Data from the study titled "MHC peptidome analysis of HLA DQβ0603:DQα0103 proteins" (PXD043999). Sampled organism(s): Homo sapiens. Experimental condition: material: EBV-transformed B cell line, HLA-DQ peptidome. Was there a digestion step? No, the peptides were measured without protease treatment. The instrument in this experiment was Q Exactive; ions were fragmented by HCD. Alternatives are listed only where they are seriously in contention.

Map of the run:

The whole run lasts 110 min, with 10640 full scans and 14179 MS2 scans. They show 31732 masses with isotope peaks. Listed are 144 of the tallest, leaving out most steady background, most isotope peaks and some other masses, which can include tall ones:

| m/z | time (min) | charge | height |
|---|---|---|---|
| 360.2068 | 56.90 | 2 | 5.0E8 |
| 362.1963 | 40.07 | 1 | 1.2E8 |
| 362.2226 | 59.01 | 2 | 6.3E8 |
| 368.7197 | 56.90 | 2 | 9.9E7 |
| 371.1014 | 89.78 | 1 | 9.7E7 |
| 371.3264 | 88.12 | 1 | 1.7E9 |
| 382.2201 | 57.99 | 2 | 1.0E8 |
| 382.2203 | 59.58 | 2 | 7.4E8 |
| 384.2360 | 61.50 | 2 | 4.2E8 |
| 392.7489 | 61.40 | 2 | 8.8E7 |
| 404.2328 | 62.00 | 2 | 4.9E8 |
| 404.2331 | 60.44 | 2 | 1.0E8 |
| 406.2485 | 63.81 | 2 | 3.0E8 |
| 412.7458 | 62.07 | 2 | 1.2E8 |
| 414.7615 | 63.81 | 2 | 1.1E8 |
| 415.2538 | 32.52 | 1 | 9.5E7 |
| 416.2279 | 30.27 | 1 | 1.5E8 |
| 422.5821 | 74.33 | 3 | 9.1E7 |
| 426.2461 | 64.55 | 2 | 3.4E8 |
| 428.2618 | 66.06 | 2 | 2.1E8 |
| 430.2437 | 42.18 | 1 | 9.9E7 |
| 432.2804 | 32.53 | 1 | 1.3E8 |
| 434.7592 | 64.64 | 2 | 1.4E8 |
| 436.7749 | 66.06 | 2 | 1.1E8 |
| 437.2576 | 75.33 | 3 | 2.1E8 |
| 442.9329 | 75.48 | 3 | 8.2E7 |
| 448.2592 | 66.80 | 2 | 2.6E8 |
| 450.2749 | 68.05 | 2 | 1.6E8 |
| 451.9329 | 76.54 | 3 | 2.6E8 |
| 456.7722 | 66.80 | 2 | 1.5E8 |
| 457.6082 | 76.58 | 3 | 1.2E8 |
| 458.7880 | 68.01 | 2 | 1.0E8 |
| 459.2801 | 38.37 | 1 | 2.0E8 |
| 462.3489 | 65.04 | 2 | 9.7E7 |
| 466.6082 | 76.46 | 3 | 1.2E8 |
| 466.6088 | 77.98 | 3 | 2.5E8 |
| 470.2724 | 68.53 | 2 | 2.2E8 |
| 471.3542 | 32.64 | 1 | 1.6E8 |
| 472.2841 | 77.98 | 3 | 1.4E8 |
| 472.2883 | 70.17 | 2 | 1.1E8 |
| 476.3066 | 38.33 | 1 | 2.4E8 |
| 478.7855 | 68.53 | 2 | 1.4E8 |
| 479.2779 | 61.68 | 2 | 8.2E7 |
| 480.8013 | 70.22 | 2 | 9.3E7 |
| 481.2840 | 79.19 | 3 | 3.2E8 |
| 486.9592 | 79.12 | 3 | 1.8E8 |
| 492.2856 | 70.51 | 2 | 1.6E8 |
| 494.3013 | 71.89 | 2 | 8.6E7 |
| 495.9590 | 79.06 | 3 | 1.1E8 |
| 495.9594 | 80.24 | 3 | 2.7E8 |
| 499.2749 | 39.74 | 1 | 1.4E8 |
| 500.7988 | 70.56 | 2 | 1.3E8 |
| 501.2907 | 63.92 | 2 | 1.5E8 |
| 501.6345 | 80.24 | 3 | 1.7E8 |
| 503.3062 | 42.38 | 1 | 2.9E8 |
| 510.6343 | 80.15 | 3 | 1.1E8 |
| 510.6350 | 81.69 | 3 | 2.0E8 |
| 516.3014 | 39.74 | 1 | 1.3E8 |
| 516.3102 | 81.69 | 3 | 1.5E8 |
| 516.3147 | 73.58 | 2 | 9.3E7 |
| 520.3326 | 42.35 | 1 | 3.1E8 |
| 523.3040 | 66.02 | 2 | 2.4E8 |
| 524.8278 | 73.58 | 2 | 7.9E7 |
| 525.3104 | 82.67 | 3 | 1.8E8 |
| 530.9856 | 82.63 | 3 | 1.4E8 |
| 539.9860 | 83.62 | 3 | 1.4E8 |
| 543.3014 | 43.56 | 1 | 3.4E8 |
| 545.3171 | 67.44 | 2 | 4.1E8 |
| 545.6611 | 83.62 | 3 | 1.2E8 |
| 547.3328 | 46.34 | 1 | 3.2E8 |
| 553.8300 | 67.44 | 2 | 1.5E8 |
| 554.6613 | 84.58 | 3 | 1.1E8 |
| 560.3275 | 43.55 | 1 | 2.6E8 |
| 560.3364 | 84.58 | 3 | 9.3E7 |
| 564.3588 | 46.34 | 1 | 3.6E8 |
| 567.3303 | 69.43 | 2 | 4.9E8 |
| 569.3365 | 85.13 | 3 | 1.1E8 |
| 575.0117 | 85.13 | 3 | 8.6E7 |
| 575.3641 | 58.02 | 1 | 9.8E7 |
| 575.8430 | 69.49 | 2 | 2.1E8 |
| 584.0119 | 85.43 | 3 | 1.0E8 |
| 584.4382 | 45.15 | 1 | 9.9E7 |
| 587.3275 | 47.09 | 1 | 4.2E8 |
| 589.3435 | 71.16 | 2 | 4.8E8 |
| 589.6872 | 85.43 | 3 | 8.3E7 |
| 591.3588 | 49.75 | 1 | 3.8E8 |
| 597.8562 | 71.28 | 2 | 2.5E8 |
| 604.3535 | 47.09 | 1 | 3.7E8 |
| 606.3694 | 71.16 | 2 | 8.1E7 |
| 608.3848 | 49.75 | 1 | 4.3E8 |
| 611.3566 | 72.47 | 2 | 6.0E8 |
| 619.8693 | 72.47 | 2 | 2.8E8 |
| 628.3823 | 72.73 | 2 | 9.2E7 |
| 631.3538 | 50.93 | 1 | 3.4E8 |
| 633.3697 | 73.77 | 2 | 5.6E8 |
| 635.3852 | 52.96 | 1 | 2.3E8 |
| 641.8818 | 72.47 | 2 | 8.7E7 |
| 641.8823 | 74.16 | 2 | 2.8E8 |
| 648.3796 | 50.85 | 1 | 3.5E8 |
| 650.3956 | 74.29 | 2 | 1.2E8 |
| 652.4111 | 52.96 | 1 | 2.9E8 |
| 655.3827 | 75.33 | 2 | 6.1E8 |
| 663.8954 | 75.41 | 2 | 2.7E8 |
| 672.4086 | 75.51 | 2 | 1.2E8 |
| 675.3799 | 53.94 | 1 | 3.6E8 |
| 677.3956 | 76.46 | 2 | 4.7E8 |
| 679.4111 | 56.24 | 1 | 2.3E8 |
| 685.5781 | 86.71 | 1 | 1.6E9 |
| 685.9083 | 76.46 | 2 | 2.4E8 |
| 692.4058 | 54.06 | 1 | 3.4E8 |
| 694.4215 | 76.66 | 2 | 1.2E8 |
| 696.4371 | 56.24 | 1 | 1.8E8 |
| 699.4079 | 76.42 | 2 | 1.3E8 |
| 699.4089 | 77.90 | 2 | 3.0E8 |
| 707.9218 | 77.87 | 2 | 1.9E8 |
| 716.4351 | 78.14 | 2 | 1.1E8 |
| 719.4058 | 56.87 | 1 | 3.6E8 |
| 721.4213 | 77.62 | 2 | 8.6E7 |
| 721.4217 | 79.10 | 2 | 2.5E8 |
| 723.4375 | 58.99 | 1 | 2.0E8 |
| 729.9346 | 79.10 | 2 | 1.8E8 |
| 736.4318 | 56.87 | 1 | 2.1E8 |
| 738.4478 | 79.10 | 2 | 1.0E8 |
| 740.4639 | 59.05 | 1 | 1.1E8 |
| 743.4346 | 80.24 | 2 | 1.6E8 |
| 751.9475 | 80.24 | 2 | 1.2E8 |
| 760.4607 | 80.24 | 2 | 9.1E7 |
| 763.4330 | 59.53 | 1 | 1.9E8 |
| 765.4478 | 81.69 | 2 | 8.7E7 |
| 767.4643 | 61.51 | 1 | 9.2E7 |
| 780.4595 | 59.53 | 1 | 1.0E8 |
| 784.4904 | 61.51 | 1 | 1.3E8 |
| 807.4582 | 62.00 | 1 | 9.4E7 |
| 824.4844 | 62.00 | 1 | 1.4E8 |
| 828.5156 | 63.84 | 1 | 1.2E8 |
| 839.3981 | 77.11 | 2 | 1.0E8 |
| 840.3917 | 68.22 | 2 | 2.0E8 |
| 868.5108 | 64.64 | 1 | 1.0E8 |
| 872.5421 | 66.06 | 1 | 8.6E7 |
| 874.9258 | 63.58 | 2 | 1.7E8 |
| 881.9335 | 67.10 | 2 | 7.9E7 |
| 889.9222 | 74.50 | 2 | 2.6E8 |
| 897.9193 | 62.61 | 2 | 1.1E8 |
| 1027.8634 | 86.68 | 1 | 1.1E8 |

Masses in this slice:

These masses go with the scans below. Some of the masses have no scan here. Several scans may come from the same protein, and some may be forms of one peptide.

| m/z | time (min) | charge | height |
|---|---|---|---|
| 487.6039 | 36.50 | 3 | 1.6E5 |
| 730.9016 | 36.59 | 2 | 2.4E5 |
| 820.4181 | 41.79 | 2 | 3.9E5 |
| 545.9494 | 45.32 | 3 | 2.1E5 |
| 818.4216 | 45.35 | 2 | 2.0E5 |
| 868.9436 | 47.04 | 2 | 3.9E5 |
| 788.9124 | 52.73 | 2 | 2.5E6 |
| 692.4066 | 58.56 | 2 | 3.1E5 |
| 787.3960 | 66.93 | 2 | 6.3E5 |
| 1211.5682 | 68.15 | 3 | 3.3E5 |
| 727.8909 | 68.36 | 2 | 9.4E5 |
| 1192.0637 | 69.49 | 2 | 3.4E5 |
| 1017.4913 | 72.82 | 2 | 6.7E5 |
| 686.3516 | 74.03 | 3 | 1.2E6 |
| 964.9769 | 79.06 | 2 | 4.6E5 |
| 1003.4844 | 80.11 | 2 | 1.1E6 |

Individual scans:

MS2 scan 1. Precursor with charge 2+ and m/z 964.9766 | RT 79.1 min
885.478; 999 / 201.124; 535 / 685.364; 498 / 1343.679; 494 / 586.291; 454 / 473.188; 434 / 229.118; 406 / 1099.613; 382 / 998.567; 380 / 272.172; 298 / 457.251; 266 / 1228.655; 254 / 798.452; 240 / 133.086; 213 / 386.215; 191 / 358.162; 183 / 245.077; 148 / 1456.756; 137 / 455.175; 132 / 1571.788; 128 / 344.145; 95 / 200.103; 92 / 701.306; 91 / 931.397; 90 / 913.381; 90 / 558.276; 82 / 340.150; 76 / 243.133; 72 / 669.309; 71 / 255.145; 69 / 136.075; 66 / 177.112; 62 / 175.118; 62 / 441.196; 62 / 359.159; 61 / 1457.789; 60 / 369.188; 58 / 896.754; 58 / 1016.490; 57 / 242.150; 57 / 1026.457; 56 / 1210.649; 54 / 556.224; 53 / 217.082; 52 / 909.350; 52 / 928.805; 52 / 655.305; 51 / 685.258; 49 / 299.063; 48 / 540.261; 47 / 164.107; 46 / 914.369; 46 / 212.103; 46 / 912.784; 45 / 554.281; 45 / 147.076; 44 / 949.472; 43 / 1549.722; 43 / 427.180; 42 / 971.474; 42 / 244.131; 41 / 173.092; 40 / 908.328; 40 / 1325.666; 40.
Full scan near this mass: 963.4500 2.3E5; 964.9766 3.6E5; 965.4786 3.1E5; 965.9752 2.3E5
Interpretation: DLEDLDETISIVEANPR (prob. 99%)
Protein: Syntaxin-6 (STX6, O43752)
Assigned peaks: 175.118 is y1 | 201.124 is a2 | 212.103 is int(NP) | 217.082 is int(ED-CO) | 229.118 is b2 | 243.133 is int(LE) | 245.077 is int(ED) | 255.145 is y2-NH3 | 272.172 is y2 | 340.150 is b3-H2O | 344.145 is int(DLD) | 358.162 is b3 | 369.188 is y3-NH3 | 386.215 is y3 | 455.175 is b4-H2O | 457.251 is y4 | 473.188 is b4 | 586.291 is y5 | 685.364 is y6 | 701.306 is b6 | 798.452 is y7 | 885.478 is y8 | 913.381 is b8-H2O | 931.397 is b8 | 998.567 is y9 | 1026.457 is b9-H2O | 1099.613 is y10 | 1210.649 is y11-H2O | 1228.655 is y11 | 1325.666 is b12-H2O | 1343.679 is b12 | 1456.756 is y13 | 1571.788 is y14

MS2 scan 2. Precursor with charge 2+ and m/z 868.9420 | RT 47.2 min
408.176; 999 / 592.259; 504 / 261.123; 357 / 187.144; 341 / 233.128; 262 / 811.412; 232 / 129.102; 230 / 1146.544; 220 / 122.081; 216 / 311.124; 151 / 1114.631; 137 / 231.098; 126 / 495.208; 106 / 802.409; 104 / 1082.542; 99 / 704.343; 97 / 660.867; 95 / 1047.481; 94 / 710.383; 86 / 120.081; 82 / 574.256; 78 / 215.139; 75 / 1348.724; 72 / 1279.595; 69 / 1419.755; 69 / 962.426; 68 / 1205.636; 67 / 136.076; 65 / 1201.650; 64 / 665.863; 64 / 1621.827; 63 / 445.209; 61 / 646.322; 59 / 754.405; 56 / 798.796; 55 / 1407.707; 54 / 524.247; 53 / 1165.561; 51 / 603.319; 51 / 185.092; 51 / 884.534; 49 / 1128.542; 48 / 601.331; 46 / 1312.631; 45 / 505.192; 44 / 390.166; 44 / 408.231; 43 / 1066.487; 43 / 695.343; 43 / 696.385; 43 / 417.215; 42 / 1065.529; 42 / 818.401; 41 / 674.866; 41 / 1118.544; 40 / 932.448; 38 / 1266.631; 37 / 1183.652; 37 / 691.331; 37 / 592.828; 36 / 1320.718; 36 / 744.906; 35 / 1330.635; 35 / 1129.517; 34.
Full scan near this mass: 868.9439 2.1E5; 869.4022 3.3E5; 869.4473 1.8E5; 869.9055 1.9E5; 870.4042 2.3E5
Interpretation: TIKNVRTATESFASDP (prob. 99%)
Protein: Pyruvate kinase PKM (PKM, P14618)
Assigned peaks: 120.081 is immonium F | 187.144 is a2 | 215.139 is b2 | 231.098 is y2 | 601.331 is b11++ | 665.863 is b12-H2O++ | 674.866 is b12++ | 710.383 is b13++ | 802.409 is b15-H2O++ | 811.412 is b15++ | 884.534 is b8 | 1114.631 is b10 | 1183.652 is b11-H2O | 1201.650 is b11 | 1348.724 is b12 | 1419.755 is b13 | 1621.827 is b15

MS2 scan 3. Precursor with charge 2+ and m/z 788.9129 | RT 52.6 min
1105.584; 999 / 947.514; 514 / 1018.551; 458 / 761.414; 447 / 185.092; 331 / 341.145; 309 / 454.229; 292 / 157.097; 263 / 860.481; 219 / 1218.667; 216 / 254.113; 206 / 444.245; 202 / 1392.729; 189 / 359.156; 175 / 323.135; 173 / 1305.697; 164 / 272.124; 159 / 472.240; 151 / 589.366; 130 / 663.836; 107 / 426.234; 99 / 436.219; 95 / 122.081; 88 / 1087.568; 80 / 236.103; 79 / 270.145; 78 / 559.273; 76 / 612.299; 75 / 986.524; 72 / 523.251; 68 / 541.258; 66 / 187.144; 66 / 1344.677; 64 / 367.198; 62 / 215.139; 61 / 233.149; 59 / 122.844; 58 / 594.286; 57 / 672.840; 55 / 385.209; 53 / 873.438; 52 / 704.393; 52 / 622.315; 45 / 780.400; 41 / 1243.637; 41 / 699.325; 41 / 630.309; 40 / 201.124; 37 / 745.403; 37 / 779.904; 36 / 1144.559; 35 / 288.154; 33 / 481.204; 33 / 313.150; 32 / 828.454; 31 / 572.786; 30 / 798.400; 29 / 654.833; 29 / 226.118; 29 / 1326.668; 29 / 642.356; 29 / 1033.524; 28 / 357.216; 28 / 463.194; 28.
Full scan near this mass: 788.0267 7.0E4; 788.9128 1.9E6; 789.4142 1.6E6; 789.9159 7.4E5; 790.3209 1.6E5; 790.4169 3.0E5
Interpretation: SPSSLSASVGDRVTIT (prob. 99%)
Protein: Immunoglobulin kappa variable 1D-16 (IGKV1D-16, P01601) (or a close relative)
Assigned peaks: 157.097 is a2 | 185.092 is b2 | 201.124 is int(SL) | 215.139 is y2-H2O | 233.149 is y2 | 254.113 is b3-H2O | 270.145 is int(SSL-H2O) | 272.124 is b3 | 288.154 is int(SSL) | 341.145 is b4-H2O | 359.156 is b4 | 385.209 is int(PSSL) | 444.245 is a5 | 454.229 is b5-H2O | 472.240 is b5 | 541.258 is b6-H2O | 559.273 is b6 | 572.786 is b12++ | 589.366 is y5 | 612.299 is b7-H2O | 622.315 is b13++ | 630.309 is b7 | 663.836 is b14-H2O++ | 672.840 is b14++ | 699.325 is b8-H2O | 704.393 is y6 | 745.403 is y15++ | 761.414 is y7 | 779.904 is parent-H2O++ | 780.400 is parent-NH3++ | 798.400 is b9-H2O | 860.481 is y8 | 873.438 is b10 | 947.514 is y9 | 1018.551 is y10 | 1087.568 is y11-H2O | 1105.584 is y11 | 1144.559 is b12 | 1218.667 is y12 | 1243.637 is b13 | 1305.697 is y13 | 1326.668 is b14-H2O | 1344.677 is b14 | 1392.729 is y14

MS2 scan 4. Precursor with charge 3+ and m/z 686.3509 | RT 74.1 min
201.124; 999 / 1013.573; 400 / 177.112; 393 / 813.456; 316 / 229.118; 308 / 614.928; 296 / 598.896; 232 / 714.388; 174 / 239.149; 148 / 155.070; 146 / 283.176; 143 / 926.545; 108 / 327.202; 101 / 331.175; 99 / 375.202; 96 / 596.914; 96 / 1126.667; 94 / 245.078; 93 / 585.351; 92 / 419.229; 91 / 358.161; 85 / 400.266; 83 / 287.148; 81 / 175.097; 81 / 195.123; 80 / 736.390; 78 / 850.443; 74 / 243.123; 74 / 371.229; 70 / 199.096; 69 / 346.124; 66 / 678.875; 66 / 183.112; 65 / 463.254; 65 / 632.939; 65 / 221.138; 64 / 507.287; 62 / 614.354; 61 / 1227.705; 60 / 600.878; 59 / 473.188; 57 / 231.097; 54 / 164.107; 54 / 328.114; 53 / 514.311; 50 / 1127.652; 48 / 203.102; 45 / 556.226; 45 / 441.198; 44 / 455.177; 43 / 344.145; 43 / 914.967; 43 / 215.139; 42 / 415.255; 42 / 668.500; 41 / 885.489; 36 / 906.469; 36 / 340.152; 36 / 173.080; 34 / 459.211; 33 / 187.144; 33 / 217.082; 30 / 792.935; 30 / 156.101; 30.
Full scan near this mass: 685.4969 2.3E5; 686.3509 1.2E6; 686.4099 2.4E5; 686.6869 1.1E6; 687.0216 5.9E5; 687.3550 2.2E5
Against scan 1, this peptide measures about 128.09 Da heavier. Recurring here: scan 1's b2, b3 and b4. Shifted by that mass: scan 1's y2 to 400.266 (y3 here), y3 to 514.311 (y4 here), y4 to 585.351 (y5 here), y5 to 714.388 (y6 here), y6 to 813.456 (y7 here).
Interpretation: DLEDLDETISIVEANPRK (prob. 99%)
Protein: Syntaxin-6 (STX6, O43752)
Assigned peaks: 187.144 is int(TI-CO) | 201.124 is a2 | 203.102 is int(ET-CO) | 215.139 is int(TI) | 217.082 is int(ED-CO) | 229.118 is b2 | 231.097 is int(ET) | 245.078 is int(ED) | 328.114 is int(DET-H2O) | 340.152 is b3-H2O | 344.145 is int(DLD) | 346.124 is int(DET) | 358.161 is b3 | 400.266 is y3 | 415.255 is int(TISI) | 455.177 is b4-H2O | 459.211 is int(LDET) | 473.188 is b4 | 507.287 is y9++ | 514.311 is y4 | 585.351 is y5 | 614.354 is y11++ | 678.875 is y12++ | 714.388 is y6 | 736.390 is y13++ | 792.935 is y14++ | 813.456 is y7 | 850.443 is y15++ | 914.967 is y16++ | 926.545 is y8 | 1013.573 is y9 | 1126.667 is y10 | 1227.705 is y11

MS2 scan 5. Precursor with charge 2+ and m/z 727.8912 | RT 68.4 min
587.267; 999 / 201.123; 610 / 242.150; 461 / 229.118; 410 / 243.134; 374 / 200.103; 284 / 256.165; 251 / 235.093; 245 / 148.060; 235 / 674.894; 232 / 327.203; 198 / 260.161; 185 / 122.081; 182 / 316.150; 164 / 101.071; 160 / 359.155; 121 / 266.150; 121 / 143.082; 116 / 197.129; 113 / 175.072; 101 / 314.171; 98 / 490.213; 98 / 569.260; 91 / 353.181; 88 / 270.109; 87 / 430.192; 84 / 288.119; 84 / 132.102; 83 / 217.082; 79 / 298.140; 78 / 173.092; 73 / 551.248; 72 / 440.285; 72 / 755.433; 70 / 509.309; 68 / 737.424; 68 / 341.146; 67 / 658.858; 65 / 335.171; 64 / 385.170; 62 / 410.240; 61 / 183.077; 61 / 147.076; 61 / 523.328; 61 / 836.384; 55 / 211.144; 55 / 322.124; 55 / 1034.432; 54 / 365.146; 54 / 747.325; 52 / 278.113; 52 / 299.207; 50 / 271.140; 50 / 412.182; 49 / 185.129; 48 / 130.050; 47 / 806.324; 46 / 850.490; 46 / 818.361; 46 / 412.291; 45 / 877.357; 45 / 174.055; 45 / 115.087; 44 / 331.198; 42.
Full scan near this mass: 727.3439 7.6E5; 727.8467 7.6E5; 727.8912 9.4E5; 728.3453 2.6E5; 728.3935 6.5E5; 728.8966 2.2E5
Interpretation: AALALTVDLPPASSE (prob. 99%)
Protein: Tumor necrosis factor ligand superfamily member 9 (TNFSF9, P41273)
Assigned peaks: 115.087 is a2 | 130.050 is y1-H2O | 143.082 is b2 | 148.060 is y1 | 217.082 is y2-H2O | 235.093 is y2 | 256.165 is b3 | 266.150 is int(PPA) | 298.140 is int(TVD-H2O) | 299.207 is a4 | 316.150 is int(TVD) | 322.124 is y3 | 327.203 is b4 | 353.181 is int(PPAS) | 412.291 is a5 | 440.285 is b5 | 490.213 is y5 | 523.328 is b6-H2O | 569.260 is y6-H2O | 587.267 is y6 | 737.424 is b8-H2O | 755.433 is b8

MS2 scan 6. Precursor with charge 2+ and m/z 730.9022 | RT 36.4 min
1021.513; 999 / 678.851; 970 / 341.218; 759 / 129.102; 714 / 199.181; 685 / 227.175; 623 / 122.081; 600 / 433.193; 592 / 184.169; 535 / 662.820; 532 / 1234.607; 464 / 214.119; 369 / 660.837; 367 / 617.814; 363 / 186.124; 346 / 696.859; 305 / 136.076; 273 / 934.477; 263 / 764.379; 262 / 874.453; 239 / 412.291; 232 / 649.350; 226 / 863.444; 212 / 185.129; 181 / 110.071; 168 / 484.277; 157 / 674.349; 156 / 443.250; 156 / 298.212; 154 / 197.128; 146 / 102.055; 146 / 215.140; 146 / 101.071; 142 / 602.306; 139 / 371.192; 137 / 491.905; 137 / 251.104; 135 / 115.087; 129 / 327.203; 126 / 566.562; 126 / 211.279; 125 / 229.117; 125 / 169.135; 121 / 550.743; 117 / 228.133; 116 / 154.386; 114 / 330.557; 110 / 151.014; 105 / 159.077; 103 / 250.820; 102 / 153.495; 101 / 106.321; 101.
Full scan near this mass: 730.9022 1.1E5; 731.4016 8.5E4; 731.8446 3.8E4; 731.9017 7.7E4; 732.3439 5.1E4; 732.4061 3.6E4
Interpretation: ILNVSAVDKSTGKE (prob. 99%)
Protein: Heat shock cognate 71 kDa protein (HSPA8, P11142)
Assigned peaks: 102.055 is immonium E | 199.181 is a2 | 227.175 is b2 | 327.203 is int(LNV) | 341.218 is b3 | 617.814 is y12++ | 649.350 is y6 | 764.379 is y7 | 863.444 is y8 | 934.477 is y9 | 1021.513 is y10

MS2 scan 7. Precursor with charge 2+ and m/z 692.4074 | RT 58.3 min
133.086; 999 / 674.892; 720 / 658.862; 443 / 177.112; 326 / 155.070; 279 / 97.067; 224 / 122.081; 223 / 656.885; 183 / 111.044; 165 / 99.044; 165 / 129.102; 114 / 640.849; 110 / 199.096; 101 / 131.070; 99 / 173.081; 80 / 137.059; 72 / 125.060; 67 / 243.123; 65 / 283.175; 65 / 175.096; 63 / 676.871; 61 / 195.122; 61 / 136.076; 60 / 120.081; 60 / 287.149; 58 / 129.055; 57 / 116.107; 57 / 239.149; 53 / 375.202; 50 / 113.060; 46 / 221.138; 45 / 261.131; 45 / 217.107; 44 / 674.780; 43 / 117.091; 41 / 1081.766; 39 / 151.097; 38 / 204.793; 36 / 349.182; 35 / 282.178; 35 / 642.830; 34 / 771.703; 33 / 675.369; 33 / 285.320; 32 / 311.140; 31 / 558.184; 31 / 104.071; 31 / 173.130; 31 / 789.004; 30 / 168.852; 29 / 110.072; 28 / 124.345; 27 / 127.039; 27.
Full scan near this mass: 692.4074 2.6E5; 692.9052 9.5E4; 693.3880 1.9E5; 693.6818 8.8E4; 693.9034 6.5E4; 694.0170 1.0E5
Interpretation: not identified

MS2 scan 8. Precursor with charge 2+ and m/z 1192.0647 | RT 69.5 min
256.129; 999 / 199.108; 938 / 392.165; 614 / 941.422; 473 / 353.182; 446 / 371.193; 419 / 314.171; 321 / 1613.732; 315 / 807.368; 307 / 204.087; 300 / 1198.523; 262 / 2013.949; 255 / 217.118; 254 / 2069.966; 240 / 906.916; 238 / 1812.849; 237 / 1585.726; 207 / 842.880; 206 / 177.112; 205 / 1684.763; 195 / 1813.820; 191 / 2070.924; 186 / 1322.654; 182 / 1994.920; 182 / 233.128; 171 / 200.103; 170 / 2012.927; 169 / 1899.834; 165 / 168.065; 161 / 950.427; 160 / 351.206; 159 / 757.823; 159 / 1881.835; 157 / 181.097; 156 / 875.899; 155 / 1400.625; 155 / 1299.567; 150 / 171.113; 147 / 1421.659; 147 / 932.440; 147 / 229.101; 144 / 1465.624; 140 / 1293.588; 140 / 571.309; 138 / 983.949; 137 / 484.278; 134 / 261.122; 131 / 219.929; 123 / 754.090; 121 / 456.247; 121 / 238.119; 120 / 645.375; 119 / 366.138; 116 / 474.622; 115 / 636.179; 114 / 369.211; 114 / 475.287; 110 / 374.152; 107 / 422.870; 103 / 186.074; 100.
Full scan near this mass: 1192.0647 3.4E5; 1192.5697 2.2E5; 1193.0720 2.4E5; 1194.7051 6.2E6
Interpretation: MPYPDETNLHTTNVAQSIGPTP (prob. 99%)
Protein: Bone morphogenetic protein receptor type-2 (BMPR2, Q13873)
Assigned peaks: 171.113 is int(VA) | 199.108 is y2-H2O | 200.103 is int(AQ) | 217.118 is y2 | 229.101 is b2 | 233.128 is int(PY-CO) | 238.119 is int(GPT-H2O) | 256.129 is int(GPT) | 261.122 is int(PY) | 314.171 is y3 | 353.182 is y4-H2O | 369.211 is int(IGPT) | 371.193 is y4 | 374.152 is b3-H2O | 392.165 is b3 | 484.278 is y5 | 571.309 is y6 | 757.823 is b13++ | 807.368 is b14++ | 842.880 is b15++ | 906.916 is b16++ | 941.422 is b17-H2O++ | 950.427 is b17++ | 1198.523 is b10 | 1299.567 is b11 | 1322.654 is y13 | 1400.625 is b12 | 1585.726 is a14 | 1613.732 is b14 | 1684.763 is b15 | 1812.849 is b16 | 1881.835 is b17-H2O | 1899.834 is b17 | 1994.920 is b18-H2O | 2012.927 is b18 | 2069.966 is b19

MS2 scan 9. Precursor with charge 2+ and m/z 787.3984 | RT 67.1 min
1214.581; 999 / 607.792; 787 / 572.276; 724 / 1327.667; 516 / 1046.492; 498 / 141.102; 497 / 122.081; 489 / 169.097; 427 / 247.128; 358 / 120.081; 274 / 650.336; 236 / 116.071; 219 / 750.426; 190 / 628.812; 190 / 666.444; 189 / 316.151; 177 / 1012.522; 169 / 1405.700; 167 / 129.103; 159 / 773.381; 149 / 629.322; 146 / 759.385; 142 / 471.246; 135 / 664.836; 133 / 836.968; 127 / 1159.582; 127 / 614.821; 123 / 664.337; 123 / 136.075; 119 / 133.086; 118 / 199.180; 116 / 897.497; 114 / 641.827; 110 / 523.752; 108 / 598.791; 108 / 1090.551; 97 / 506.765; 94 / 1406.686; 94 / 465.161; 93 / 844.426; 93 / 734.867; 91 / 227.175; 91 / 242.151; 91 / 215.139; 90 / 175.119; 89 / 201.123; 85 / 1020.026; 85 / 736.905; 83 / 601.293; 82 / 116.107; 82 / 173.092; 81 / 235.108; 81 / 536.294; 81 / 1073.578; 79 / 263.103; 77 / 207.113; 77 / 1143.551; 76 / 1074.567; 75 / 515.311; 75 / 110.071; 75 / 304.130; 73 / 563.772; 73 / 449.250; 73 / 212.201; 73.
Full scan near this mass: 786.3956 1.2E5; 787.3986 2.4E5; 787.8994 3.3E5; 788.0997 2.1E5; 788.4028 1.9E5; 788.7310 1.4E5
Interpretation: APPNRTIFDSDLID (prob. 99%)
Protein: Low-density lipoprotein receptor class A domain-containing protein 4 (LDLRAD4, O15165)
Assigned peaks: 120.081 is immonium F | 141.102 is a2 | 169.097 is b2 | 199.180 is int(LI-CO) | 215.139 is int(TI) | 227.175 is int(LI) | 235.108 is int(FD-CO) | 247.128 is y2 | 263.103 is int(FD) | 316.151 is int(SDL) | 449.250 is b8++ | 465.161 is int(FDSD) | 506.765 is b9++ | 536.294 is b5 | 598.791 is b11-H2O++ | 607.792 is b11++ | 664.337 is b12++ | 664.836 is b12++ isotope | 750.426 is b7 | 897.497 is b8 | 1012.522 is b9 | 1214.581 is b11 | 1327.667 is b12 | 1405.700 is y12

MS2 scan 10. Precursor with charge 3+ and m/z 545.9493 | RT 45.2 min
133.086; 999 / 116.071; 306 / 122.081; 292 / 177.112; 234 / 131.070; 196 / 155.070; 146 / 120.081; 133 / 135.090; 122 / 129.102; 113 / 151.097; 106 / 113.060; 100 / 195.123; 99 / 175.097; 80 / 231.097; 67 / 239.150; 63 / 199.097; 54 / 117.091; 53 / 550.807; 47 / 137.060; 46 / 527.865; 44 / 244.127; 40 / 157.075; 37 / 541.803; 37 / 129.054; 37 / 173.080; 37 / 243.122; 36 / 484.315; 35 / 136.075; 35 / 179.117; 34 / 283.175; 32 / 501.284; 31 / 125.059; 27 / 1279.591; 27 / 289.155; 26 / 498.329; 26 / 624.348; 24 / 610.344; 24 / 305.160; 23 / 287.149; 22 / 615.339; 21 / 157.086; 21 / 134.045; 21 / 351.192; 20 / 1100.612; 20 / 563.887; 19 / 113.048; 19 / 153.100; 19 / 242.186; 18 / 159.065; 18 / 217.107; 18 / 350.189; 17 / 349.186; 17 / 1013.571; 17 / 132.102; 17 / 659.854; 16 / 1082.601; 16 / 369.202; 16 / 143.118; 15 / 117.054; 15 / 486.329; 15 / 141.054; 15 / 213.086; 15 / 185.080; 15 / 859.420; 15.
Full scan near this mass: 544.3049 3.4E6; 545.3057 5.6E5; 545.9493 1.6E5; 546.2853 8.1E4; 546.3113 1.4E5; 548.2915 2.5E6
Relative to scan 2, the neutral mass is about 101.04 Da lighter. Recurring here: that scan's y2. Moved by the same mass, divided by the ion's charge: that scan's b10 to 1013.571 (b9 here), b11 to 1100.612 (b10 here), b11++ to 550.807 (b10++ here), b12++ to 624.348 (b11++ here), b13++ to 659.854 (b12++ here).
Interpretation: IKNVRTATESFASDP (prob. 99%)
Protein: Pyruvate kinase PKM (PKM, P14618)
Assigned peaks: 116.071 is y1 | 120.081 is immonium F | 213.086 is y2-H2O | 231.097 is y2 | 242.186 is b2 | 541.803 is b10-H2O++ | 550.807 is b10++ | 615.339 is b11-H2O++ | 624.348 is b11++ | 659.854 is b12++ | 1013.571 is b9 | 1082.601 is b10-H2O | 1100.612 is b10

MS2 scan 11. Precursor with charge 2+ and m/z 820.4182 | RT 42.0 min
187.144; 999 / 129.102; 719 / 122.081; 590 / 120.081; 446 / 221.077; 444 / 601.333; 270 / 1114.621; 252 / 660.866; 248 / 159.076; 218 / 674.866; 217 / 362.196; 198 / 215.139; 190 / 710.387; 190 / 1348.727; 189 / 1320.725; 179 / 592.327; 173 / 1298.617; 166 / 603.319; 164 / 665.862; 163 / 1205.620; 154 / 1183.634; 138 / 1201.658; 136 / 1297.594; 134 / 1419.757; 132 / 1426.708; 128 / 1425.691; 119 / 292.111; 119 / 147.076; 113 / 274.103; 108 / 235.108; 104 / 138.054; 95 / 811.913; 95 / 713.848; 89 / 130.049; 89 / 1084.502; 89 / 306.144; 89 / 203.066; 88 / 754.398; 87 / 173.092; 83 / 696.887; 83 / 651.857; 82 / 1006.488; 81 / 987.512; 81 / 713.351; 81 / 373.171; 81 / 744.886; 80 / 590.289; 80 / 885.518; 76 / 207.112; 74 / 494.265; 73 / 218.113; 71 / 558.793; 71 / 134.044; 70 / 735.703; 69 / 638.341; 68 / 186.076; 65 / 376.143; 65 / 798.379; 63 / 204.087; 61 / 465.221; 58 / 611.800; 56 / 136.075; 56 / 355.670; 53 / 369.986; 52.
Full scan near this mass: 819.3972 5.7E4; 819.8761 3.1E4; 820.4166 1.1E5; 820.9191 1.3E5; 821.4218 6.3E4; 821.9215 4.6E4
Against scan 2, the neutral mass is about 97.05 Da lighter. Recurring here: scan 2's b2, b10, b11, b11++, b12, b12++, b13 and b13++.
Interpretation: TIKNVRTATESFASD (prob. 99%)
Protein: Pyruvate kinase PKM (PKM, P14618)
Assigned peaks: 120.081 is immonium F | 134.044 is y1 | 159.076 is int(AS) | 173.092 is int(TA) | 187.144 is a2 | 203.066 is y2-H2O | 207.112 is int(SF-CO) | 215.139 is b2 | 221.077 is y2 | 235.108 is int(SF) | 274.103 is y3-H2O | 292.111 is y3 | 306.144 is int(SFA) | 592.327 is b11-H2O++ | 601.333 is b11++ | 665.862 is b12-H2O++ | 674.866 is b12++ | 710.387 is b13++ | 713.351 is y13++ | 713.848 is y13++ isotope | 744.886 is b14-H2O++ | 811.913 is parent-NH3++ | 1084.502 is y10 | 1114.621 is b10 | 1183.634 is b11-H2O | 1201.658 is b11 | 1297.594 is y12 | 1320.725 is a12 | 1348.727 is b12 | 1419.757 is b13 | 1425.691 is y13

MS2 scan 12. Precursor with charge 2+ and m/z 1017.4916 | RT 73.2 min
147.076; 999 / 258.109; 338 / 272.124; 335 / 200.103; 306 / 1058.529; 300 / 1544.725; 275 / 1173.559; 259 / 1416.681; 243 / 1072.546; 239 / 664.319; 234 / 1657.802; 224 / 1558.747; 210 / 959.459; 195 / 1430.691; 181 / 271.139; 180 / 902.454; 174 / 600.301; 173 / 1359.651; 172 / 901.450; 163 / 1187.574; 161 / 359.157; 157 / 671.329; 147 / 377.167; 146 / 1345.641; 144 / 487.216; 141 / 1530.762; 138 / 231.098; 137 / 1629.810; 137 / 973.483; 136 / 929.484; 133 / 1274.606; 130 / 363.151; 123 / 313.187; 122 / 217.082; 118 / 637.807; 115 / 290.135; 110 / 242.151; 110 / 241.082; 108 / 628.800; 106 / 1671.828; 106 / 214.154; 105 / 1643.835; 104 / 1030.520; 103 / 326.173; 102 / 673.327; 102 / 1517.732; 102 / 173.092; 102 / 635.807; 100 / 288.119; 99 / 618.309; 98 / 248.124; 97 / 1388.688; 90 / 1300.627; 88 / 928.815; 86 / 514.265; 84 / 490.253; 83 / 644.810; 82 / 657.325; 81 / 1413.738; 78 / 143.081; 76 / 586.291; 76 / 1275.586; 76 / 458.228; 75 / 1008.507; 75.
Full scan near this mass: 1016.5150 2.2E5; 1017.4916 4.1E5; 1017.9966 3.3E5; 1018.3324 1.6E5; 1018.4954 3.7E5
Interpretation: not identified

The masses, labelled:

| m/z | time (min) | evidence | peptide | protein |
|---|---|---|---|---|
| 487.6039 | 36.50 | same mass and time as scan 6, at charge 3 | ILNVSAVDKSTGKE | HSPA8 |
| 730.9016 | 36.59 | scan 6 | ILNVSAVDKSTGKE | HSPA8 |
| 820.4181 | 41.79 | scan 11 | TIKNVRTATESFASD | PKM |
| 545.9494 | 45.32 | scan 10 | IKNVRTATESFASDP | PKM |
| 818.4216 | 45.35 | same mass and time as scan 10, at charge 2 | IKNVRTATESFASDP | PKM |
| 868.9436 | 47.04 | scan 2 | TIKNVRTATESFASDP | PKM |
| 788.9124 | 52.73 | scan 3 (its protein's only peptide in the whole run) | SPSSLSASVGDRVTIT | IGKV1D-16 (or a close relative) (rests on one peptide) |
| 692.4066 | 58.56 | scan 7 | unassigned | - |
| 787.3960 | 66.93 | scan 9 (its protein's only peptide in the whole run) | APPNRTIFDSDLID | LDLRAD4 (rests on one peptide) |
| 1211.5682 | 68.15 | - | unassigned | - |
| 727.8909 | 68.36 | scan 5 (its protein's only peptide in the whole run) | AALALTVDLPPASSE | TNFSF9 (rests on one peptide) |
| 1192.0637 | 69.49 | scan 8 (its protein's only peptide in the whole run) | MPYPDETNLHTTNVAQSIGPTP | BMPR2 (rests on one peptide) |
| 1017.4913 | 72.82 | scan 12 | unassigned | - |
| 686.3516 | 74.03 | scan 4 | DLEDLDETISIVEANPRK | STX6 |
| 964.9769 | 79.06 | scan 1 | DLEDLDETISIVEANPR | STX6 |
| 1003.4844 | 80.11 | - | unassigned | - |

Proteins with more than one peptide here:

- Scans 1 and 4: 2 peptides of Syntaxin-6 (STX6, O43752). These scans cover residues 60-77 of its 255 residues.
- Scans 2, 10 and 11: 3 peptides of Pyruvate kinase PKM (PKM, P14618). These scans cover residues 87-102 of its 531 residues.